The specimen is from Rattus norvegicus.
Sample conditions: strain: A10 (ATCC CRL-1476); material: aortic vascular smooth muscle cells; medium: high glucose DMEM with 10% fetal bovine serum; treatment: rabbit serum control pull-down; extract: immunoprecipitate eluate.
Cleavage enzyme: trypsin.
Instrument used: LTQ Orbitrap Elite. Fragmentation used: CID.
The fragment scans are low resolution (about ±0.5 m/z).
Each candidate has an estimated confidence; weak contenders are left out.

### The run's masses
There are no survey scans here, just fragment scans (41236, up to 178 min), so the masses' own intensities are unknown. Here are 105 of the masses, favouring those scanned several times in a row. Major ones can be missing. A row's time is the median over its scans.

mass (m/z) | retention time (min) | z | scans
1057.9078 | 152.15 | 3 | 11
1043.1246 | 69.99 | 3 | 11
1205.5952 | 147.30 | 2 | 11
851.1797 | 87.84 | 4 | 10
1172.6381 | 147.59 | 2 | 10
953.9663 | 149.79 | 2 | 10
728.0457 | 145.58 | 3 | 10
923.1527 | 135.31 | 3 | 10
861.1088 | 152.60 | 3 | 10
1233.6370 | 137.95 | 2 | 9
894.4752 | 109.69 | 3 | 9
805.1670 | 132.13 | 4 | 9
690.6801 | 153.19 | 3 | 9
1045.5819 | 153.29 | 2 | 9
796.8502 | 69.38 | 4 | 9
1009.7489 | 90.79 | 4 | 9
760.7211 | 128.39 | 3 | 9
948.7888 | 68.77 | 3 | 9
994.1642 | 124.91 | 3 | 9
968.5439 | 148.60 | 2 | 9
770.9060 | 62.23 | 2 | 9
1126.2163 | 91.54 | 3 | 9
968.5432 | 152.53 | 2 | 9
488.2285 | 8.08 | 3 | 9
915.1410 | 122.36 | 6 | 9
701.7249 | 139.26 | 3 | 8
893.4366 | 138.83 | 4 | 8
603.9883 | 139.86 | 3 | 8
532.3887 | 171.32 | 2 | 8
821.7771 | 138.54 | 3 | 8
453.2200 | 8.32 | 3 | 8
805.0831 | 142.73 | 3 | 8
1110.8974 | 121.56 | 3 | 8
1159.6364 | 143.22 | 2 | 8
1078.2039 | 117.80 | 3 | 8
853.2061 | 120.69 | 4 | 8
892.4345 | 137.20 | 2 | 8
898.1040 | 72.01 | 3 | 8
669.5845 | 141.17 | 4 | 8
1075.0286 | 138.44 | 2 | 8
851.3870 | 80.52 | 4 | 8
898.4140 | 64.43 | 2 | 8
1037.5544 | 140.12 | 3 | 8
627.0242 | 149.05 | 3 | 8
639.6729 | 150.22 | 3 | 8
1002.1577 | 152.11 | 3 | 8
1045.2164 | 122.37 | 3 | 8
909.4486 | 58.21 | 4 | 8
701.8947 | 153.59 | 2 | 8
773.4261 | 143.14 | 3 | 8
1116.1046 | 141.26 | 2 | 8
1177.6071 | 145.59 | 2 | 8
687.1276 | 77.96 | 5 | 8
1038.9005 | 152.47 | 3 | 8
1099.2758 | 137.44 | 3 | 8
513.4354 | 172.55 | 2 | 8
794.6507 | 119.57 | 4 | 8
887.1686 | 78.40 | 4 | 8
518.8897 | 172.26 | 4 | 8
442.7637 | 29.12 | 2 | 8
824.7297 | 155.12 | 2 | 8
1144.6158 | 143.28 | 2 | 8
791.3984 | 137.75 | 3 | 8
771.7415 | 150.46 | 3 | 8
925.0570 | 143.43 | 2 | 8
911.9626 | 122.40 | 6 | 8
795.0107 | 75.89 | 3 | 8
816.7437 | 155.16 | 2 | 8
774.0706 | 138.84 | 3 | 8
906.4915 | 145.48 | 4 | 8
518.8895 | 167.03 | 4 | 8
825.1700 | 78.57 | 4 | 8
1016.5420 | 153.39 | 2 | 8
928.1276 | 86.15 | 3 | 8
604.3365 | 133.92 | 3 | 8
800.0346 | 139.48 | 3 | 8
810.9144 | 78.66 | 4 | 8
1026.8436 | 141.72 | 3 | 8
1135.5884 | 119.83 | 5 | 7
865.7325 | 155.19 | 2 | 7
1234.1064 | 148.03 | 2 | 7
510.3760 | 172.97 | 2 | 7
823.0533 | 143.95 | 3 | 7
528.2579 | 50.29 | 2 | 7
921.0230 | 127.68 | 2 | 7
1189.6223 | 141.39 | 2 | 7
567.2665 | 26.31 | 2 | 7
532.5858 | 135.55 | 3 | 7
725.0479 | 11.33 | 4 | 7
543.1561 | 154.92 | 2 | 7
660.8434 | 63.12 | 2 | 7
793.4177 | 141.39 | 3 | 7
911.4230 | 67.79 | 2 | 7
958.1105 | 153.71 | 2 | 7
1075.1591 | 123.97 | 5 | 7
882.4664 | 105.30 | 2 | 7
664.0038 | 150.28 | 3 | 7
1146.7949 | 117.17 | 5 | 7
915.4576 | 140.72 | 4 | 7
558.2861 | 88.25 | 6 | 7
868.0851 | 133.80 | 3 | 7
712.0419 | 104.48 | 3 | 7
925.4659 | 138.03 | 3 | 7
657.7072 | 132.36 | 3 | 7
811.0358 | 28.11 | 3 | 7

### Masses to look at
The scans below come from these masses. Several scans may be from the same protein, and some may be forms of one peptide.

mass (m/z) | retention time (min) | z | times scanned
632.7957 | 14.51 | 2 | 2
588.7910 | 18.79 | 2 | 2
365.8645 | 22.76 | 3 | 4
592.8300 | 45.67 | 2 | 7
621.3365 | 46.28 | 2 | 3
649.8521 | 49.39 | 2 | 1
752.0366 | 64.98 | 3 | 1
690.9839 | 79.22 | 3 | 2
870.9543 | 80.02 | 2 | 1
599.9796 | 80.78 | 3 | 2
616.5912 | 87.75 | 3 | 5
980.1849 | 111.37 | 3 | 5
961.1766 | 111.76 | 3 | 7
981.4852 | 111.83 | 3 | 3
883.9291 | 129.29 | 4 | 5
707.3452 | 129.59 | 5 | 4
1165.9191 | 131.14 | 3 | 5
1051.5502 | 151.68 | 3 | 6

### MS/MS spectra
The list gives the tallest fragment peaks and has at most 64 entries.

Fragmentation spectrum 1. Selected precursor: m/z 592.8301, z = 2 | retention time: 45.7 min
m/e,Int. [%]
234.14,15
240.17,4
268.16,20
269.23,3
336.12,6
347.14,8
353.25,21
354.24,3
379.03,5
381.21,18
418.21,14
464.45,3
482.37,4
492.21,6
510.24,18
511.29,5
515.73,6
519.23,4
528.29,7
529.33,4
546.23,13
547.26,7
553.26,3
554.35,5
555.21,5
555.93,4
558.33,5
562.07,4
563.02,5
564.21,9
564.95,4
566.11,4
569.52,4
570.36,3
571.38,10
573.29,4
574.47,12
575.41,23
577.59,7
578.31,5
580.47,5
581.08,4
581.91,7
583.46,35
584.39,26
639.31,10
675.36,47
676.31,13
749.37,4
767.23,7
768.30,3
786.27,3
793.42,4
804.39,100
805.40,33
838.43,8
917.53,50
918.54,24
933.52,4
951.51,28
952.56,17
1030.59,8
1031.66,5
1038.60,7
Explained peaks:
  234.14 y2
  240.17 a3
  268.16 b3
  347.14 y3
  353.25 a4
  381.21 b4
  418.21 y4
  492.21 b5-H2O
  510.24 b5
  511.29 b5 isotope
  515.73 y9^2
  528.29 y5-H2O
  546.23 y5
  564.21 y10^2
  583.46 precursor-H2O^2
  639.31 b6
  675.36 y6
  676.31 y6 isotope
  749.37 b7-H2O
  804.39 y7
  805.40 y7 isotope
  838.43 b8
  917.53 y8
  918.54 y8 isotope
  933.52 b9-H2O
  951.51 b9
  952.56 b9 isotope
  1030.59 y9
  1031.66 y9 isotope
  1038.60 b10
Best candidate: GPLLEEQALSK
Confidence: 0.99
Runners-up: none found
Protein: Family with sequence similarity 98, member B (Fam98b, D4AE02)

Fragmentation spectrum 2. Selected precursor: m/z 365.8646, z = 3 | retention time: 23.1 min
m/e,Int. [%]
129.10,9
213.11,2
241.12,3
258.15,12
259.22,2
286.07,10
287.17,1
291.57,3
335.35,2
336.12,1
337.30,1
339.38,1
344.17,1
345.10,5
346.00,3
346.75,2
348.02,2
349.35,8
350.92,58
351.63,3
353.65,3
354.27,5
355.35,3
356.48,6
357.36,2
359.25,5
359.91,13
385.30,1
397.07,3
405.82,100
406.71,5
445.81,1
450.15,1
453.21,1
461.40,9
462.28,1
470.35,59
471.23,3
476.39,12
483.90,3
Explained peaks:
  241.12 b2-H2O
  258.15 y4^2
  359.91 precursor-H2O^3
  461.40 b8^2
  483.90 y8^2
Best candidate: EEPPQNLLR
Confidence: 0.90
Runners-up: none found
Protein: Protein-L-isoaspartate O-methyltransferase domain-containing protein 1 (Pcmtd1, A0A8I5YBY9)

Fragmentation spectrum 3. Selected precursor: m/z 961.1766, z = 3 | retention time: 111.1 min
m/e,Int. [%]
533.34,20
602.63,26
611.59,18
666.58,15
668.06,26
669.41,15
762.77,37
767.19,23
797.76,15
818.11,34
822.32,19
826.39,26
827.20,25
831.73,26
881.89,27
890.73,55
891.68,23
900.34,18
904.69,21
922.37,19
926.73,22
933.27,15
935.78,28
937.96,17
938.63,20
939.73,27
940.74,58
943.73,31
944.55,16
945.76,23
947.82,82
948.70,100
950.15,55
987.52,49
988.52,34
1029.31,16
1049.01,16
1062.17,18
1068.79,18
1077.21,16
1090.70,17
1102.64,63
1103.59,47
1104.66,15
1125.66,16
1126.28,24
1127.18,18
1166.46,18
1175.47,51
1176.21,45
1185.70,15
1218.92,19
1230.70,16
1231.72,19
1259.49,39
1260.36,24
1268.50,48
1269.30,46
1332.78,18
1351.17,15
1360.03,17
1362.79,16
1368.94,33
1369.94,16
Explained peaks:
  533.34 y5
  611.59 b11^2
  666.58 y12^2
  668.06 b12^2
  767.19 b14-H2O^2
  826.39 b15^2
  890.73 b16^2 or y8
  947.82 b17^2
  987.52 y9
  988.52 y9 isotope
  1102.64 y10
  1103.59 y10 isotope
  1125.66 b20^2
  1175.47 b21^2
  1218.92 b22^2
  1230.70 y11
  1268.50 b23^2
Best candidate: RPLIDQVVQTALSETQDPEEVSVTVK
Confidence: 0.99
Runners-up: none found
Protein: Clathrin heavy chain 1 (Cltc, P11442)

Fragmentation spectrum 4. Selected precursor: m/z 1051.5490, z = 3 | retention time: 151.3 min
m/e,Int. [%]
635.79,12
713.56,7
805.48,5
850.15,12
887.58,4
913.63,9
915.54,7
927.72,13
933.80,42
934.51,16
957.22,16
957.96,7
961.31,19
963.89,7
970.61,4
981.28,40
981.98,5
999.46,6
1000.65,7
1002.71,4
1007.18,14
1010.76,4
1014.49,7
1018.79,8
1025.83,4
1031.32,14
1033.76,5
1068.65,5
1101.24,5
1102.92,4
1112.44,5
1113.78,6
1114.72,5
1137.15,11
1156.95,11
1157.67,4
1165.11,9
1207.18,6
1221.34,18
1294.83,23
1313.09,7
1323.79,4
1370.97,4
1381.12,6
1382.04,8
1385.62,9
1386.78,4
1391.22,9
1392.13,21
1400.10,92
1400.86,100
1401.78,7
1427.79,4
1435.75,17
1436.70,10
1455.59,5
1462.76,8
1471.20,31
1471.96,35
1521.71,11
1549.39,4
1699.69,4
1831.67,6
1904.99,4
Explained peaks:
  635.79 b11^2
  713.56 y6
  805.48 b15^2
  913.63 y8
  915.54 b17^2
  963.89 b18^2
  999.46 y19^2
  1000.65 y9
  1113.78 y10
  1114.72 y10 isotope
  1221.34 y22^2
  1294.83 y23^2
  1323.79 y12
  1400.10 y25^2
  1455.59 b13
  1471.20 y27^2
Best candidate: LVAAPLFELYDNAPGYGPIISSLPQLLSR plus a calcium ion in place of two protons (+37.947 Da), site not determined
Confidence: 0.40
Runners-up: none found
Protein: Cleavage and polyadenylation specificity factor subunit 5 (Nudt21, Q4KM65), if the peptide is right

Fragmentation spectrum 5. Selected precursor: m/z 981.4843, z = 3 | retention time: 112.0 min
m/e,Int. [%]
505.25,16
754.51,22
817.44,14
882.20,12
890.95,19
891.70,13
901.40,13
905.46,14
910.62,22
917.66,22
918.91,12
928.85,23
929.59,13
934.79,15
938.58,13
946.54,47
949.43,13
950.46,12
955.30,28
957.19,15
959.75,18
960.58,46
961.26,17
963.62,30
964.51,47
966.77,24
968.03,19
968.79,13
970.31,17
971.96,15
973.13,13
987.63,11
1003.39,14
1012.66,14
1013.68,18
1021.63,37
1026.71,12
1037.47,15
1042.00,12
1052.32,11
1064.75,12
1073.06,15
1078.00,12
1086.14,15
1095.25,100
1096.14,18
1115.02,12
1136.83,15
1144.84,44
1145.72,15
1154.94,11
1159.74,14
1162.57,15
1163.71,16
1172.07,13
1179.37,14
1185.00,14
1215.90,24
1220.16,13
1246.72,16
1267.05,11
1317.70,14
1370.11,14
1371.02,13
Explained peaks:
  505.25 y5
  754.51 b8
  901.40 b9
  917.66 y9
  934.79 y18^2
  957.19 b19^2
  960.58 a10
  1012.66 y10-H2O or y20-H2O^2
  1013.68 b20^2 or y10-NH3
  1021.63 y20^2
  1095.25 y21^2
  1144.84 y22^2
  1162.57 b12
  1215.90 y24^2
  1246.72 y12
Best candidate: ALQSLAAVFSSSGYQGETDLNNAITEAGK
Confidence: 0.90
Runners-up: none found
Protein: Sorting nexin 9 (Snx9, A0A8I6A3C7)

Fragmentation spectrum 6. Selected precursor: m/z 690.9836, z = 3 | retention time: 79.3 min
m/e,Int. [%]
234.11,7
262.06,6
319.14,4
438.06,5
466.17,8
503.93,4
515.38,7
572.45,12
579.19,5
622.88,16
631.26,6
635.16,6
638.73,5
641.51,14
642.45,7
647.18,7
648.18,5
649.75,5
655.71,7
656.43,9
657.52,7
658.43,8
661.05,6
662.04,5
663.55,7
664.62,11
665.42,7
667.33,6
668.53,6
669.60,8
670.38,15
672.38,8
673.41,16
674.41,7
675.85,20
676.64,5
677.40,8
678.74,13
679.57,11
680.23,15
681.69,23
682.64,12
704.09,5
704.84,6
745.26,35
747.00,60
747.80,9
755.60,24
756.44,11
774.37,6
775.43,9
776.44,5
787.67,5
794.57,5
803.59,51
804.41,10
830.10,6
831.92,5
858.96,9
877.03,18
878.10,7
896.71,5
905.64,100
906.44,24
Explained peaks:
  234.11 a2
  262.06 b2
  319.14 b3
  466.17 b4
  515.38 y9^2
  572.45 y10^2
  622.88 y11^2
  680.23 b6
  747.00 y13^2
  803.59 y14^2 or y7
  877.03 y15^2
  905.64 y16^2
Best candidate: [Carbamidomethyl]-GFGFITFTNPEHASDAM[Oxidation]R
Confidence: 0.70
Runners-up: none found
Protein: a variant or close relative of RNA-binding protein 3 (Rbm3, Q925G0), if the peptide is right

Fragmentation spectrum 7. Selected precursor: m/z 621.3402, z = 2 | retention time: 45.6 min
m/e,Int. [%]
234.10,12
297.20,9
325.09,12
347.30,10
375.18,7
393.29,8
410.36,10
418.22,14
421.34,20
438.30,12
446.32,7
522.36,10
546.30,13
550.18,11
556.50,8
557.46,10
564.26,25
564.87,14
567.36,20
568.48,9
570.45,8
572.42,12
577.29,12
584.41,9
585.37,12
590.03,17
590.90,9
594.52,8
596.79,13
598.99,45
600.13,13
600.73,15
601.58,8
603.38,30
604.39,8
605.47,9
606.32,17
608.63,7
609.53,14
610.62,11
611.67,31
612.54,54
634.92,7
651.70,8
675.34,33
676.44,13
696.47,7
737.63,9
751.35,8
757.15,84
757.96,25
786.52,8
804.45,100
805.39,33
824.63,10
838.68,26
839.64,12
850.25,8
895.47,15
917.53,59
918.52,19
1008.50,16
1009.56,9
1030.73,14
Against scan 1, this peptide measures about 57.02 Da heavier. Shared peaks include scan 1's y2, y3, y4, y5, y6, y7, y8 and y9. Shifted by that mass: that scan's b3 to 325.09, b4 to 438.30, b5 to 567.36, b6 to 696.47, b8 to 895.47.
Explained peaks:
  234.10 y2
  297.20 a3
  325.09 b3
  347.30 y3
  410.36 a4
  418.22 y4
  438.30 b4
  546.30 y5
  567.36 b5
  568.48 b5 isotope
  612.54 precursor-H2O^2
  675.34 y6
  676.44 y6 isotope
  696.47 b6
  786.52 y7-H2O
  804.45 y7
  805.39 y7 isotope
  895.47 b8
  917.53 y8
  918.52 y8 isotope
  1008.50 b9
  1009.56 b9 isotope
  1030.73 y9
Best candidate: [Carbamidomethyl]-GPLLEEQALSK
Confidence: 0.85
Runners-up: none found
Protein: Family with sequence similarity 98, member B (Fam98b, D4AE02)

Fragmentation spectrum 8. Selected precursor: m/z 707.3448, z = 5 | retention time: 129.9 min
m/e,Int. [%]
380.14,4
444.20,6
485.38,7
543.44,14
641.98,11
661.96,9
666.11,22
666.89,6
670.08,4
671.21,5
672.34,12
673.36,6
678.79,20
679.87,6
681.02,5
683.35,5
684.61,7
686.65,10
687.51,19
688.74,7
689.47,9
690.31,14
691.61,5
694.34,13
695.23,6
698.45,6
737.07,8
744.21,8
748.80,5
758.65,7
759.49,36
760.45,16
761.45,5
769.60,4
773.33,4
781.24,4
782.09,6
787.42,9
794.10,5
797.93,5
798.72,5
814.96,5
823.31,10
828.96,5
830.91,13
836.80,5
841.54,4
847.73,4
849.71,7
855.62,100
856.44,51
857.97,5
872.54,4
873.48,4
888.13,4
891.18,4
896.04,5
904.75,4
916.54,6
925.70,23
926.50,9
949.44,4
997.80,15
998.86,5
Explained peaks:
  444.20 y4
  543.44 y5
  672.34 y6
  673.36 y6 isotope
  687.51 y19^3
  759.49 y7
  760.45 y7 isotope
  855.62 y8-NH3 or b23^3
  872.54 y8
Best candidate: LFVGGLNFNTDEQALEDHFSSFGPISEVVVVK plus a calcium ion in place of two protons (+37.947 Da), site not determined
Confidence: 0.40
Runners-up: none found
Protein: RNA-binding protein 3 (Rbm3, Q925G0), if the peptide is right

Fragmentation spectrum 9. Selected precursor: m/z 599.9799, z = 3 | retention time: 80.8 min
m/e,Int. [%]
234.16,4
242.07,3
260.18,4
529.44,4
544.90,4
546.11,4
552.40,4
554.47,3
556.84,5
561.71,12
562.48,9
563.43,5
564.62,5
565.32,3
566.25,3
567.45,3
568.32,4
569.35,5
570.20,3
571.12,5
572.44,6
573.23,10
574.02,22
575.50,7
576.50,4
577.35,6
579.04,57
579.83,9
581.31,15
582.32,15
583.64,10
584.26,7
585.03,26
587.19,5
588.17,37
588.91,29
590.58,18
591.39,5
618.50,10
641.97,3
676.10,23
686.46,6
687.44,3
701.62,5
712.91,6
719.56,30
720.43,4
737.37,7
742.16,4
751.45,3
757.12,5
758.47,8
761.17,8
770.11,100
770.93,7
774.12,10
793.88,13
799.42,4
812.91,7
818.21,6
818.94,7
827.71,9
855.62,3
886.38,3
Explained peaks:
  234.16 y2
  242.07 b2-H2O
  260.18 b2
  561.71 y10^2
  581.31 y5-H2O
  618.50 y11^2
  676.10 y12^2 or b6
  686.46 y6
  687.44 y6 isotope
  719.56 y13^2
  770.11 y14^2
  774.12 b14-H2O^2
  799.42 y7
  827.71 y15^2
  886.38 b8
Best candidate: [Carbamidomethyl]-SDTSDIPLLLSHVESK
Confidence: 0.65
Runners-up: SD[Carbamidomethyl]TSDIPLLLSHVESK [0.10]
Positional isomers that this scan does not fully resolve.
Protein: Family with sequence similarity 98, member B (Fam98b, D4AE02), if the peptide is right

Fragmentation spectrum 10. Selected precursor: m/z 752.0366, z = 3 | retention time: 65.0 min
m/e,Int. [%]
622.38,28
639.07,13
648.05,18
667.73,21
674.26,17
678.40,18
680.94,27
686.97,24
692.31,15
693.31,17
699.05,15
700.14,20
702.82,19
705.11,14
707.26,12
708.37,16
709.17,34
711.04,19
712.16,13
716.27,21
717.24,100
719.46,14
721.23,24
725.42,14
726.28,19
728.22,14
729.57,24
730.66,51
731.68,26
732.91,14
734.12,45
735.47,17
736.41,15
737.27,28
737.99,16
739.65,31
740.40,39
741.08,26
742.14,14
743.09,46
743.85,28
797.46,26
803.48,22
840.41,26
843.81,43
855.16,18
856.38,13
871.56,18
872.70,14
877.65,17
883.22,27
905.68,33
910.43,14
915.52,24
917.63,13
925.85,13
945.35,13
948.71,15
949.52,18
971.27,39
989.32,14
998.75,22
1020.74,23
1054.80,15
Explained peaks:
  674.26 b6
  692.31 b13^2 or y14^2
  740.40 y15^2
  855.16 y17^2
  871.56 y9
  905.68 y18^2
  971.27 y19^2
  1020.74 y20^2
  1054.80 b21^2
Best candidate: DVVMTQTPASVSEPVGGTVTIK and a calcium ion in place of two protons (+37.947 Da), position not fixed by the fragments
Confidence: 0.35
Runners-up: none found

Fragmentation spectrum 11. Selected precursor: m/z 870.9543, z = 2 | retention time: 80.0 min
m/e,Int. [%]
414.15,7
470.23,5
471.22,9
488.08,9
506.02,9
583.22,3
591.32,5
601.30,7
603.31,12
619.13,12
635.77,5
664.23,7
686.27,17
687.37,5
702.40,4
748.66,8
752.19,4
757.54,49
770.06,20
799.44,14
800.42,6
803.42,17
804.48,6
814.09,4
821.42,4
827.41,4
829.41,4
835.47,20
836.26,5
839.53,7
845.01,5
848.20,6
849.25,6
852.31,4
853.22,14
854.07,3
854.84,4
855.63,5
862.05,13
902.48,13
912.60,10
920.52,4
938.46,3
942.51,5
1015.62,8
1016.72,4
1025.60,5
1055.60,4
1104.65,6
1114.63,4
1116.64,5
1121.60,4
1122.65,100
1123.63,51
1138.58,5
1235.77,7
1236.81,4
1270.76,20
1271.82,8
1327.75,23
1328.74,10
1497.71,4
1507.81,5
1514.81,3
Explained peaks:
  488.08 b5-H2O
  506.02 b5
  591.32 a6
  601.30 b6-H2O
  619.13 b6
  686.27 y6
  687.37 y6 isotope
  770.06 y14^2
  799.44 y7
  800.42 y7 isotope
  827.41 y15^2
  829.41 b8
  862.05 precursor-H2O^2
  912.60 y8
  942.51 b9
  1025.60 y9
  1055.60 b10
  1104.65 y10-H2O
  1114.63 a11
  1122.65 y10
  1123.63 y10 isotope
  1235.77 y11
  1236.81 y11 isotope
  1507.81 b14
Best candidate: SDTSDIPLLLSHVESK
Confidence: 0.99
Runners-up: none found
Protein: Family with sequence similarity 98, member B (Fam98b, D4AE02)

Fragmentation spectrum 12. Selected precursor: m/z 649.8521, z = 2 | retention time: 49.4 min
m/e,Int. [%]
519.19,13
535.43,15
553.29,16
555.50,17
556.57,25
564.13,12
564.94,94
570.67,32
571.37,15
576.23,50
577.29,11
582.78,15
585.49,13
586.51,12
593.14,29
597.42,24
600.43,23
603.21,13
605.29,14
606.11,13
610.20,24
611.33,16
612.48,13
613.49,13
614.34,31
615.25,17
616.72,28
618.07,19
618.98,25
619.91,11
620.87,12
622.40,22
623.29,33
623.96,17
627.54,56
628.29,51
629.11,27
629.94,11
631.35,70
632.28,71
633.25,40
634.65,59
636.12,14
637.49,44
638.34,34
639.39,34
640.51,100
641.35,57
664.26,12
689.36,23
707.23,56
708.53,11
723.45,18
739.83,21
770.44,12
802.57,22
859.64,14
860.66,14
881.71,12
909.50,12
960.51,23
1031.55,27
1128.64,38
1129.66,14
Explained peaks:
  519.19 y4
  564.94 y11^2
  576.23 y5
  577.29 y5 isotope
  640.51 precursor-H2O^2
  689.36 y6
  723.45 b7
  802.57 y7
  909.50 b9
  960.51 y9
  1031.55 y10
  1128.64 y11
  1129.66 y11 isotope
Best candidate: [Carbamidomethyl]-LPASALLGEENK
Confidence: 0.85
Runners-up: none found
Protein: Long-chain specific acyl-CoA dehydrogenase, mitochondrial (Acadl, P15650)

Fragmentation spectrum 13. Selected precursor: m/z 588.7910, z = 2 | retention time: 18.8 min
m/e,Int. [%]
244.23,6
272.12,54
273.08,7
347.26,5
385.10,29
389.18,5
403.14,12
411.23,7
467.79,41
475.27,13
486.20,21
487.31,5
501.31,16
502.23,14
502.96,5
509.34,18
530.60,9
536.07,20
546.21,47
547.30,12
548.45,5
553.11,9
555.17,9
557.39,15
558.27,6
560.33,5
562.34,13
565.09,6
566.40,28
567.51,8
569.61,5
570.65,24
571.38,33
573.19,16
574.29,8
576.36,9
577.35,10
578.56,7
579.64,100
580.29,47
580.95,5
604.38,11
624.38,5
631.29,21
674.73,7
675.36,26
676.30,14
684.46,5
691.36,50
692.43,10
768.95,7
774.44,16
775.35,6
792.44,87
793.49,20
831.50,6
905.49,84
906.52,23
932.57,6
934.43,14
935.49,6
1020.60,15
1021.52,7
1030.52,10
Explained peaks:
  244.23 a2
  272.12 b2
  347.26 y3
  385.10 b3
  475.27 y4
  486.20 b4
  487.31 b4 isotope
  555.17 b5-H2O
  573.19 b5
  579.64 precursor-H2O^2
  604.38 y5
  684.46 b6-H2O
  691.36 y6
  692.43 y6 isotope
  774.44 y7-H2O
  792.44 y7
  793.49 y7 isotope
  905.49 y8
  906.52 y8 isotope
  1020.60 y9
  1021.52 y9 isotope
  1030.52 b9
Best candidate: [Carbamidomethyl]-VDLTSEQAEK
Confidence: 0.85
Runners-up: none found
Protein: Family with sequence similarity 98, member B (Fam98b, D4AE02)

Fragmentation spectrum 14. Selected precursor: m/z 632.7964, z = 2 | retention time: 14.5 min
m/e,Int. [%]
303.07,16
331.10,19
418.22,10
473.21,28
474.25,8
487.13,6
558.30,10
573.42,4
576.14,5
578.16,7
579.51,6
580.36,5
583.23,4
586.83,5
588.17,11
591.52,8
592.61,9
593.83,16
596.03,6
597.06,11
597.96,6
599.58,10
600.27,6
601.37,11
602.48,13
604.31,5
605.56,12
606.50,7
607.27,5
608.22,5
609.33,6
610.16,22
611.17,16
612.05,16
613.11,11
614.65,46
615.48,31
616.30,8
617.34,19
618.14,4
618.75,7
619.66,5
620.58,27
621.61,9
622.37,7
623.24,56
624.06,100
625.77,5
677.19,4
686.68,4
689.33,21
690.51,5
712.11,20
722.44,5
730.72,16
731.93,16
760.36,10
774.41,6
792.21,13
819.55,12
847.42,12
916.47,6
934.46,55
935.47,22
Explained peaks:
  303.07 a2
  331.10 b2
  418.22 b3
  473.21 y4
  474.25 y4 isotope
  487.13 b4-H2O
  558.30 b5-H2O
  576.14 b5
  588.17 y5
  624.06 precursor-H2O^2
  677.19 b6
  689.33 y6
  690.51 y6 isotope
  760.36 y7
  792.21 b7
  847.42 y8
  916.47 y9-H2O
  934.46 y9
  935.47 y9 isotope
Best candidate: [Carbamidomethyl]-C[Carbamidomethyl]LSSATDPQTK
Confidence: 0.70
Runners-up: none found
Protein: Protein transport protein Sec31A (Sec31a, Q9Z2Q1), if the peptide is right

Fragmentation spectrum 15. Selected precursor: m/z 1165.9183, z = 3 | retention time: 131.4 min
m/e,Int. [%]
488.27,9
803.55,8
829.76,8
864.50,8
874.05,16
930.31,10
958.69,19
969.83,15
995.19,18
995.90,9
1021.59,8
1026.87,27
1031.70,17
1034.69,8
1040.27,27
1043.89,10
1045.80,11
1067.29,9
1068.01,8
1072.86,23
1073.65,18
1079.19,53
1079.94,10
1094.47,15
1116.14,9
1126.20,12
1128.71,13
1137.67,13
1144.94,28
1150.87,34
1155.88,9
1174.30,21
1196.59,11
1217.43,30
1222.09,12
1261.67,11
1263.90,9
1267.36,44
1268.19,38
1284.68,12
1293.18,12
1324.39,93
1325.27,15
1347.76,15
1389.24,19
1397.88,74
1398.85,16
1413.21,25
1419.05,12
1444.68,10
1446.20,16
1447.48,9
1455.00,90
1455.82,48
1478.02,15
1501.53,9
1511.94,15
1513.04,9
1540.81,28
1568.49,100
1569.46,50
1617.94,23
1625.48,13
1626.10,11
Explained peaks:
  874.05 y16^2
  995.19 y18^2
  1079.19 y30^3
  1094.47 y20^2
  1267.36 y23^2
  1324.39 y24^2
  1347.76 y13
  1397.88 y25^2
  1455.00 y26^2
  1511.94 y27^2
  1568.49 y29^2
  1626.10 b30^2
Best candidate: LFVGGLNFN[Deamidated]TDEQALEDHFSSFGPISEVVVVK
Confidence: 0.30
Runners-up: LFVGGLN[Deamidated]FNTDEQALEDHFSSFGPISEVVVVK [0.30]; LFVGGLNFNTDEQALEDHFSSFGPISEVVVVK via the M+1 peak [0.15]
Protein: RNA-binding protein 3 (Rbm3, Q925G0), if the peptide is right

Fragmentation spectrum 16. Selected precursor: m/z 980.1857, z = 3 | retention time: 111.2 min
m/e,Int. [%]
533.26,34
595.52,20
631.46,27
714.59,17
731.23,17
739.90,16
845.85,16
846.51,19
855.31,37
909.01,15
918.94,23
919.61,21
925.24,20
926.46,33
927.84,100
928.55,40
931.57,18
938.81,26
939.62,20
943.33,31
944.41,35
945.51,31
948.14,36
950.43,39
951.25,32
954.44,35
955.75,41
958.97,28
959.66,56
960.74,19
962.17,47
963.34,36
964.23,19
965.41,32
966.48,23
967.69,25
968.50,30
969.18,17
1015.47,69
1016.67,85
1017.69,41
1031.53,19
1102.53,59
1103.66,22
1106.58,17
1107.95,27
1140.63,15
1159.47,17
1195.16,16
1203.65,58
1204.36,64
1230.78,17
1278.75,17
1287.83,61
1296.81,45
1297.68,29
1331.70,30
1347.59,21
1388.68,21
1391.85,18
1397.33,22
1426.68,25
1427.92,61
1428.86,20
Explained peaks:
  533.26 y5
  731.23 y13^2 or b13-H2O^2
  739.90 b13^2
  855.31 b15^2
  918.94 b16^2
  967.69 b17-H2O^2
  1102.53 y10
  1103.66 y10 isotope
  1106.58 b9
  1203.65 b21^2
  1230.78 y11
  1278.75 b11
  1296.81 b23^2
  1331.70 y12
  1347.59 b24^2
  1391.85 b12
Best candidate: [Carbamidomethyl]-RPLIDQVVQTALSETQDPEEVSVTVK
Confidence: 0.35
Runners-up: none found
Protein: Clathrin heavy chain 1 (Cltc, P11442), if the peptide is right

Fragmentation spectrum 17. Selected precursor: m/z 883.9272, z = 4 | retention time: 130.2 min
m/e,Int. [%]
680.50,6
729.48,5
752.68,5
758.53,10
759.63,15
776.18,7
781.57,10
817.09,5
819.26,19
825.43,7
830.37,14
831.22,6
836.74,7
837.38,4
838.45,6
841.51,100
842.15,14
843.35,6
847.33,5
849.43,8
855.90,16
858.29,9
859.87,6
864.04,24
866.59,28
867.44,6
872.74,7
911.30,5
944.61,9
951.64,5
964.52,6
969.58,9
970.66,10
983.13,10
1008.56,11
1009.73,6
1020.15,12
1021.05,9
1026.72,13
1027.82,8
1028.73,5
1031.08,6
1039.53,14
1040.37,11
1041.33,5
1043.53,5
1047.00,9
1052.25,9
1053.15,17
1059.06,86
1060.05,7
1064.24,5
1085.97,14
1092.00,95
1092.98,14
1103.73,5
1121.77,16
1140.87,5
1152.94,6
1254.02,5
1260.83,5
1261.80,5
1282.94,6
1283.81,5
Explained peaks:
  759.63 y7
  830.37 b8-H2O
  831.22 b8-H2O isotope
  969.58 y9
  983.13 y26^3
  1008.56 y10-H2O
  1009.73 y10-H2O isotope
  1020.15 b18^2
  1026.72 y10
  1027.82 y10 isotope
  1092.00 y30^3
  1254.02 b22^2
  1260.83 y12
Best candidate: LFVGGLNFNTDEQALEDHFSSFGPISEVVVVK, carrying a calcium ion in place of two protons (+37.947 Da) at an undetermined site
Confidence: 0.40
Runners-up: none found
Protein: RNA-binding protein 3 (Rbm3, Q925G0), if the peptide is right

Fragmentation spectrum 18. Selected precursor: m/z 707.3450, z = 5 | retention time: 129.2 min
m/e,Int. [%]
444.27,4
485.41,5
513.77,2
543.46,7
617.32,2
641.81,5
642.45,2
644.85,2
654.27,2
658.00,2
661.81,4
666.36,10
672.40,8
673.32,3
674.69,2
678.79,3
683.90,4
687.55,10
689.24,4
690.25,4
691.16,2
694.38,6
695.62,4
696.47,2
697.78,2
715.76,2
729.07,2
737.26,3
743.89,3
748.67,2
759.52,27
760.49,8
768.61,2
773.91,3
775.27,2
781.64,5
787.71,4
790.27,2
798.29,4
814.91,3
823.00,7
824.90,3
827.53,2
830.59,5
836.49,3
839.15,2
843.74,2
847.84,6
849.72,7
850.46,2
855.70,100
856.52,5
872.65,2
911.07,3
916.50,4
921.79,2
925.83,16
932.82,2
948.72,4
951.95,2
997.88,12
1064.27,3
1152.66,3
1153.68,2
Explained peaks:
  444.27 y4
  543.46 y5
  672.40 y6
  673.32 y6 isotope
  687.55 y19^3
  759.52 y7
  760.49 y7 isotope
  855.70 y8-NH3 or b23^3
  872.65 y8
Best candidate: LFVGGLNFNTDEQALEDHFSSFGPISEVVVVK plus a calcium ion in place of two protons (+37.947 Da), site not determined
Confidence: 0.40
Runners-up: none found
Protein: RNA-binding protein 3 (Rbm3, Q925G0), if the peptide is right

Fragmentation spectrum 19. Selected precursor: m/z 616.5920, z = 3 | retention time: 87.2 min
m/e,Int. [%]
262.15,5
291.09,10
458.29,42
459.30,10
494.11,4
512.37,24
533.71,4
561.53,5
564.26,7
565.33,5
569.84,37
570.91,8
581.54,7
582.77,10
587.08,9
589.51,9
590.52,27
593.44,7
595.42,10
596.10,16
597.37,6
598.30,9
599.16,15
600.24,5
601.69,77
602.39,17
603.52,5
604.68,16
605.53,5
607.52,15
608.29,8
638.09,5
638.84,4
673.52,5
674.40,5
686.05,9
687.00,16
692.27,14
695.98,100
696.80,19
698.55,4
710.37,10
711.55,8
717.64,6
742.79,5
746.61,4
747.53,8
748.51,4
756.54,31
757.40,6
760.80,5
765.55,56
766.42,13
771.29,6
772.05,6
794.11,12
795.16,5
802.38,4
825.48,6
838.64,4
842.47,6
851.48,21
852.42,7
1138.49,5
Explained peaks: none made
Best candidate: no peptide assigned

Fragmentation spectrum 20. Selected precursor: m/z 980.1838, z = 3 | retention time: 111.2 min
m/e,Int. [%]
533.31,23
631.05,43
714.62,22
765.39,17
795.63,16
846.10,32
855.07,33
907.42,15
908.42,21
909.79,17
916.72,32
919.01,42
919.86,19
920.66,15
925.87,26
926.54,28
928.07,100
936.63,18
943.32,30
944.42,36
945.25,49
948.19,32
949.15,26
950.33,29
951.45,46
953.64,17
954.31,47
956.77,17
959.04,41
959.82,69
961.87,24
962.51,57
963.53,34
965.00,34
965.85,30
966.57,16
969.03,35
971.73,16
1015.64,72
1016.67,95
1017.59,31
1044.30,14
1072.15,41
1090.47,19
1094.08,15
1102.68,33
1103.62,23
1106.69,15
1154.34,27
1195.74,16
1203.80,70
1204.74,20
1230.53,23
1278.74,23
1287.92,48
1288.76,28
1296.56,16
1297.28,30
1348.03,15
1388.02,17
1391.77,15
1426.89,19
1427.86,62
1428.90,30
Explained peaks:
  533.31 y5
  795.63 b14-H2O^2
  855.07 b15^2
  916.72 y17^2
  919.01 b16^2
  1102.68 y10
  1103.62 y10 isotope
  1106.69 b9
  1154.34 b20^2
  1203.80 b21^2
  1230.53 y11
  1278.74 b11
  1296.56 b23^2
  1391.77 b12
Best candidate: [Carbamidomethyl]-RPLIDQVVQTALSETQDPEEVSVTVK
Confidence: 0.35
Runners-up: none found
Protein: Clathrin heavy chain 1 (Cltc, P11442), if the peptide is right

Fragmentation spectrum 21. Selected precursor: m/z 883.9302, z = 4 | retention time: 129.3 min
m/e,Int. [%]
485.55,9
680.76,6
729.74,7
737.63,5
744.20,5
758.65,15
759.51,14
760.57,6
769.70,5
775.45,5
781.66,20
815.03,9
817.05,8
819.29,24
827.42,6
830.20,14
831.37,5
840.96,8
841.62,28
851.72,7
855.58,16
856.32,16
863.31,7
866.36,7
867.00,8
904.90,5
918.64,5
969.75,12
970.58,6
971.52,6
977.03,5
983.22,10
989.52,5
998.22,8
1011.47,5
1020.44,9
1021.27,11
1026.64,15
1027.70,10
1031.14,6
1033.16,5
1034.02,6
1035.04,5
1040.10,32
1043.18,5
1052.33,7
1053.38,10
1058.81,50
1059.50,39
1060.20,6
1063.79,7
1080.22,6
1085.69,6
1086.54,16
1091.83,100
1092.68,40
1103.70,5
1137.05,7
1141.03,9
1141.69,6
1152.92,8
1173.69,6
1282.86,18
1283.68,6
Explained peaks:
  485.55 y9^2
  855.58 y8-NH3
  969.75 y9
  970.58 y9 isotope
  983.22 y26^3
  1026.64 y10
  1027.70 y10 isotope
  1058.81 y29^3
  1063.79 b10
  1091.83 y30^3
  1137.05 b20^2
  1173.69 y11
  1282.86 b23^2
Best candidate: LFVGGLNFNTDEQALEDHFSSFGPISEVVVVK with a calcium ion in place of two protons (+37.947 Da) (unlocalised)
Confidence: 0.40
Runners-up: none found
Protein: RNA-binding protein 3 (Rbm3, Q925G0), if the peptide is right

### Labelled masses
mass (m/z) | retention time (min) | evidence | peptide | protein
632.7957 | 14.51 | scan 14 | [Carbamidomethyl]-C[Carbamidomethyl]LSSATDPQTK (uncertain) | Sec31a, if the peptide is right
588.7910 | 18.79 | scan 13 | [Carbamidomethyl]-VDLTSEQAEK | Fam98b
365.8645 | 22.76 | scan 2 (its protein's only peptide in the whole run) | EEPPQNLLR | Pcmtd1 (rests on one peptide)
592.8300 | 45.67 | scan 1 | GPLLEEQALSK | Fam98b
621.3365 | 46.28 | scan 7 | [Carbamidomethyl]-GPLLEEQALSK | Fam98b
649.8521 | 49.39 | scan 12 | [Carbamidomethyl]-LPASALLGEENK | Acadl
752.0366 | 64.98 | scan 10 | DVVMTQTPASVSEPVGGTVTIK, carrying a calcium ion in place of two protons (+37.947 Da) at an undetermined site (only a guess) | -
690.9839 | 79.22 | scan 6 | [Carbamidomethyl]-GFGFITFTNPEHASDAM[Oxidation]R (uncertain) | a variant or close relative of Rbm3, if the peptide is right
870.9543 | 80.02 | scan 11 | SDTSDIPLLLSHVESK | Fam98b
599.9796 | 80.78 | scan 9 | [Carbamidomethyl]-SDTSDIPLLLSHVESK (uncertain) | Fam98b, if the peptide is right
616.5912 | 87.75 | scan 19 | no label | -
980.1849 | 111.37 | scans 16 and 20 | [Carbamidomethyl]-RPLIDQVVQTALSETQDPEEVSVTVK (only a guess) | Cltc, if the peptide is right
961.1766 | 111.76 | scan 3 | RPLIDQVVQTALSETQDPEEVSVTVK | Cltc
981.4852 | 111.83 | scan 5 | ALQSLAAVFSSSGYQGETDLNNAITEAGK | Snx9
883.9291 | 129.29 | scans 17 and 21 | LFVGGLNFNTDEQALEDHFSSFGPISEVVVVK plus a calcium ion in place of two protons (+37.947 Da), site not determined (only a guess) | Rbm3, if the peptide is right
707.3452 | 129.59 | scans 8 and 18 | LFVGGLNFNTDEQALEDHFSSFGPISEVVVVK + a calcium ion in place of two protons (+37.947 Da) (site open) (only a guess) | Rbm3, if the peptide is right
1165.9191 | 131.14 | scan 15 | LFVGGLNFN[Deamidated]TDEQALEDHFSSFGPISEVVVVK (only a guess) | Rbm3, if the peptide is right
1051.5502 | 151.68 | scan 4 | LVAAPLFELYDNAPGYGPIISSLPQLLSR plus a calcium ion in place of two protons (+37.947 Da), site not determined (only a guess) | Nudt21, if the peptide is right

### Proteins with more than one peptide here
- Scans 1, 7, 11 and 13: 3 peptides of Family with sequence similarity 98, member B (Fam98b, D4AE02). These scans cover residues 27-37, 162-177 and 197-206 of its 434 residues. Scan 9 may belong here too.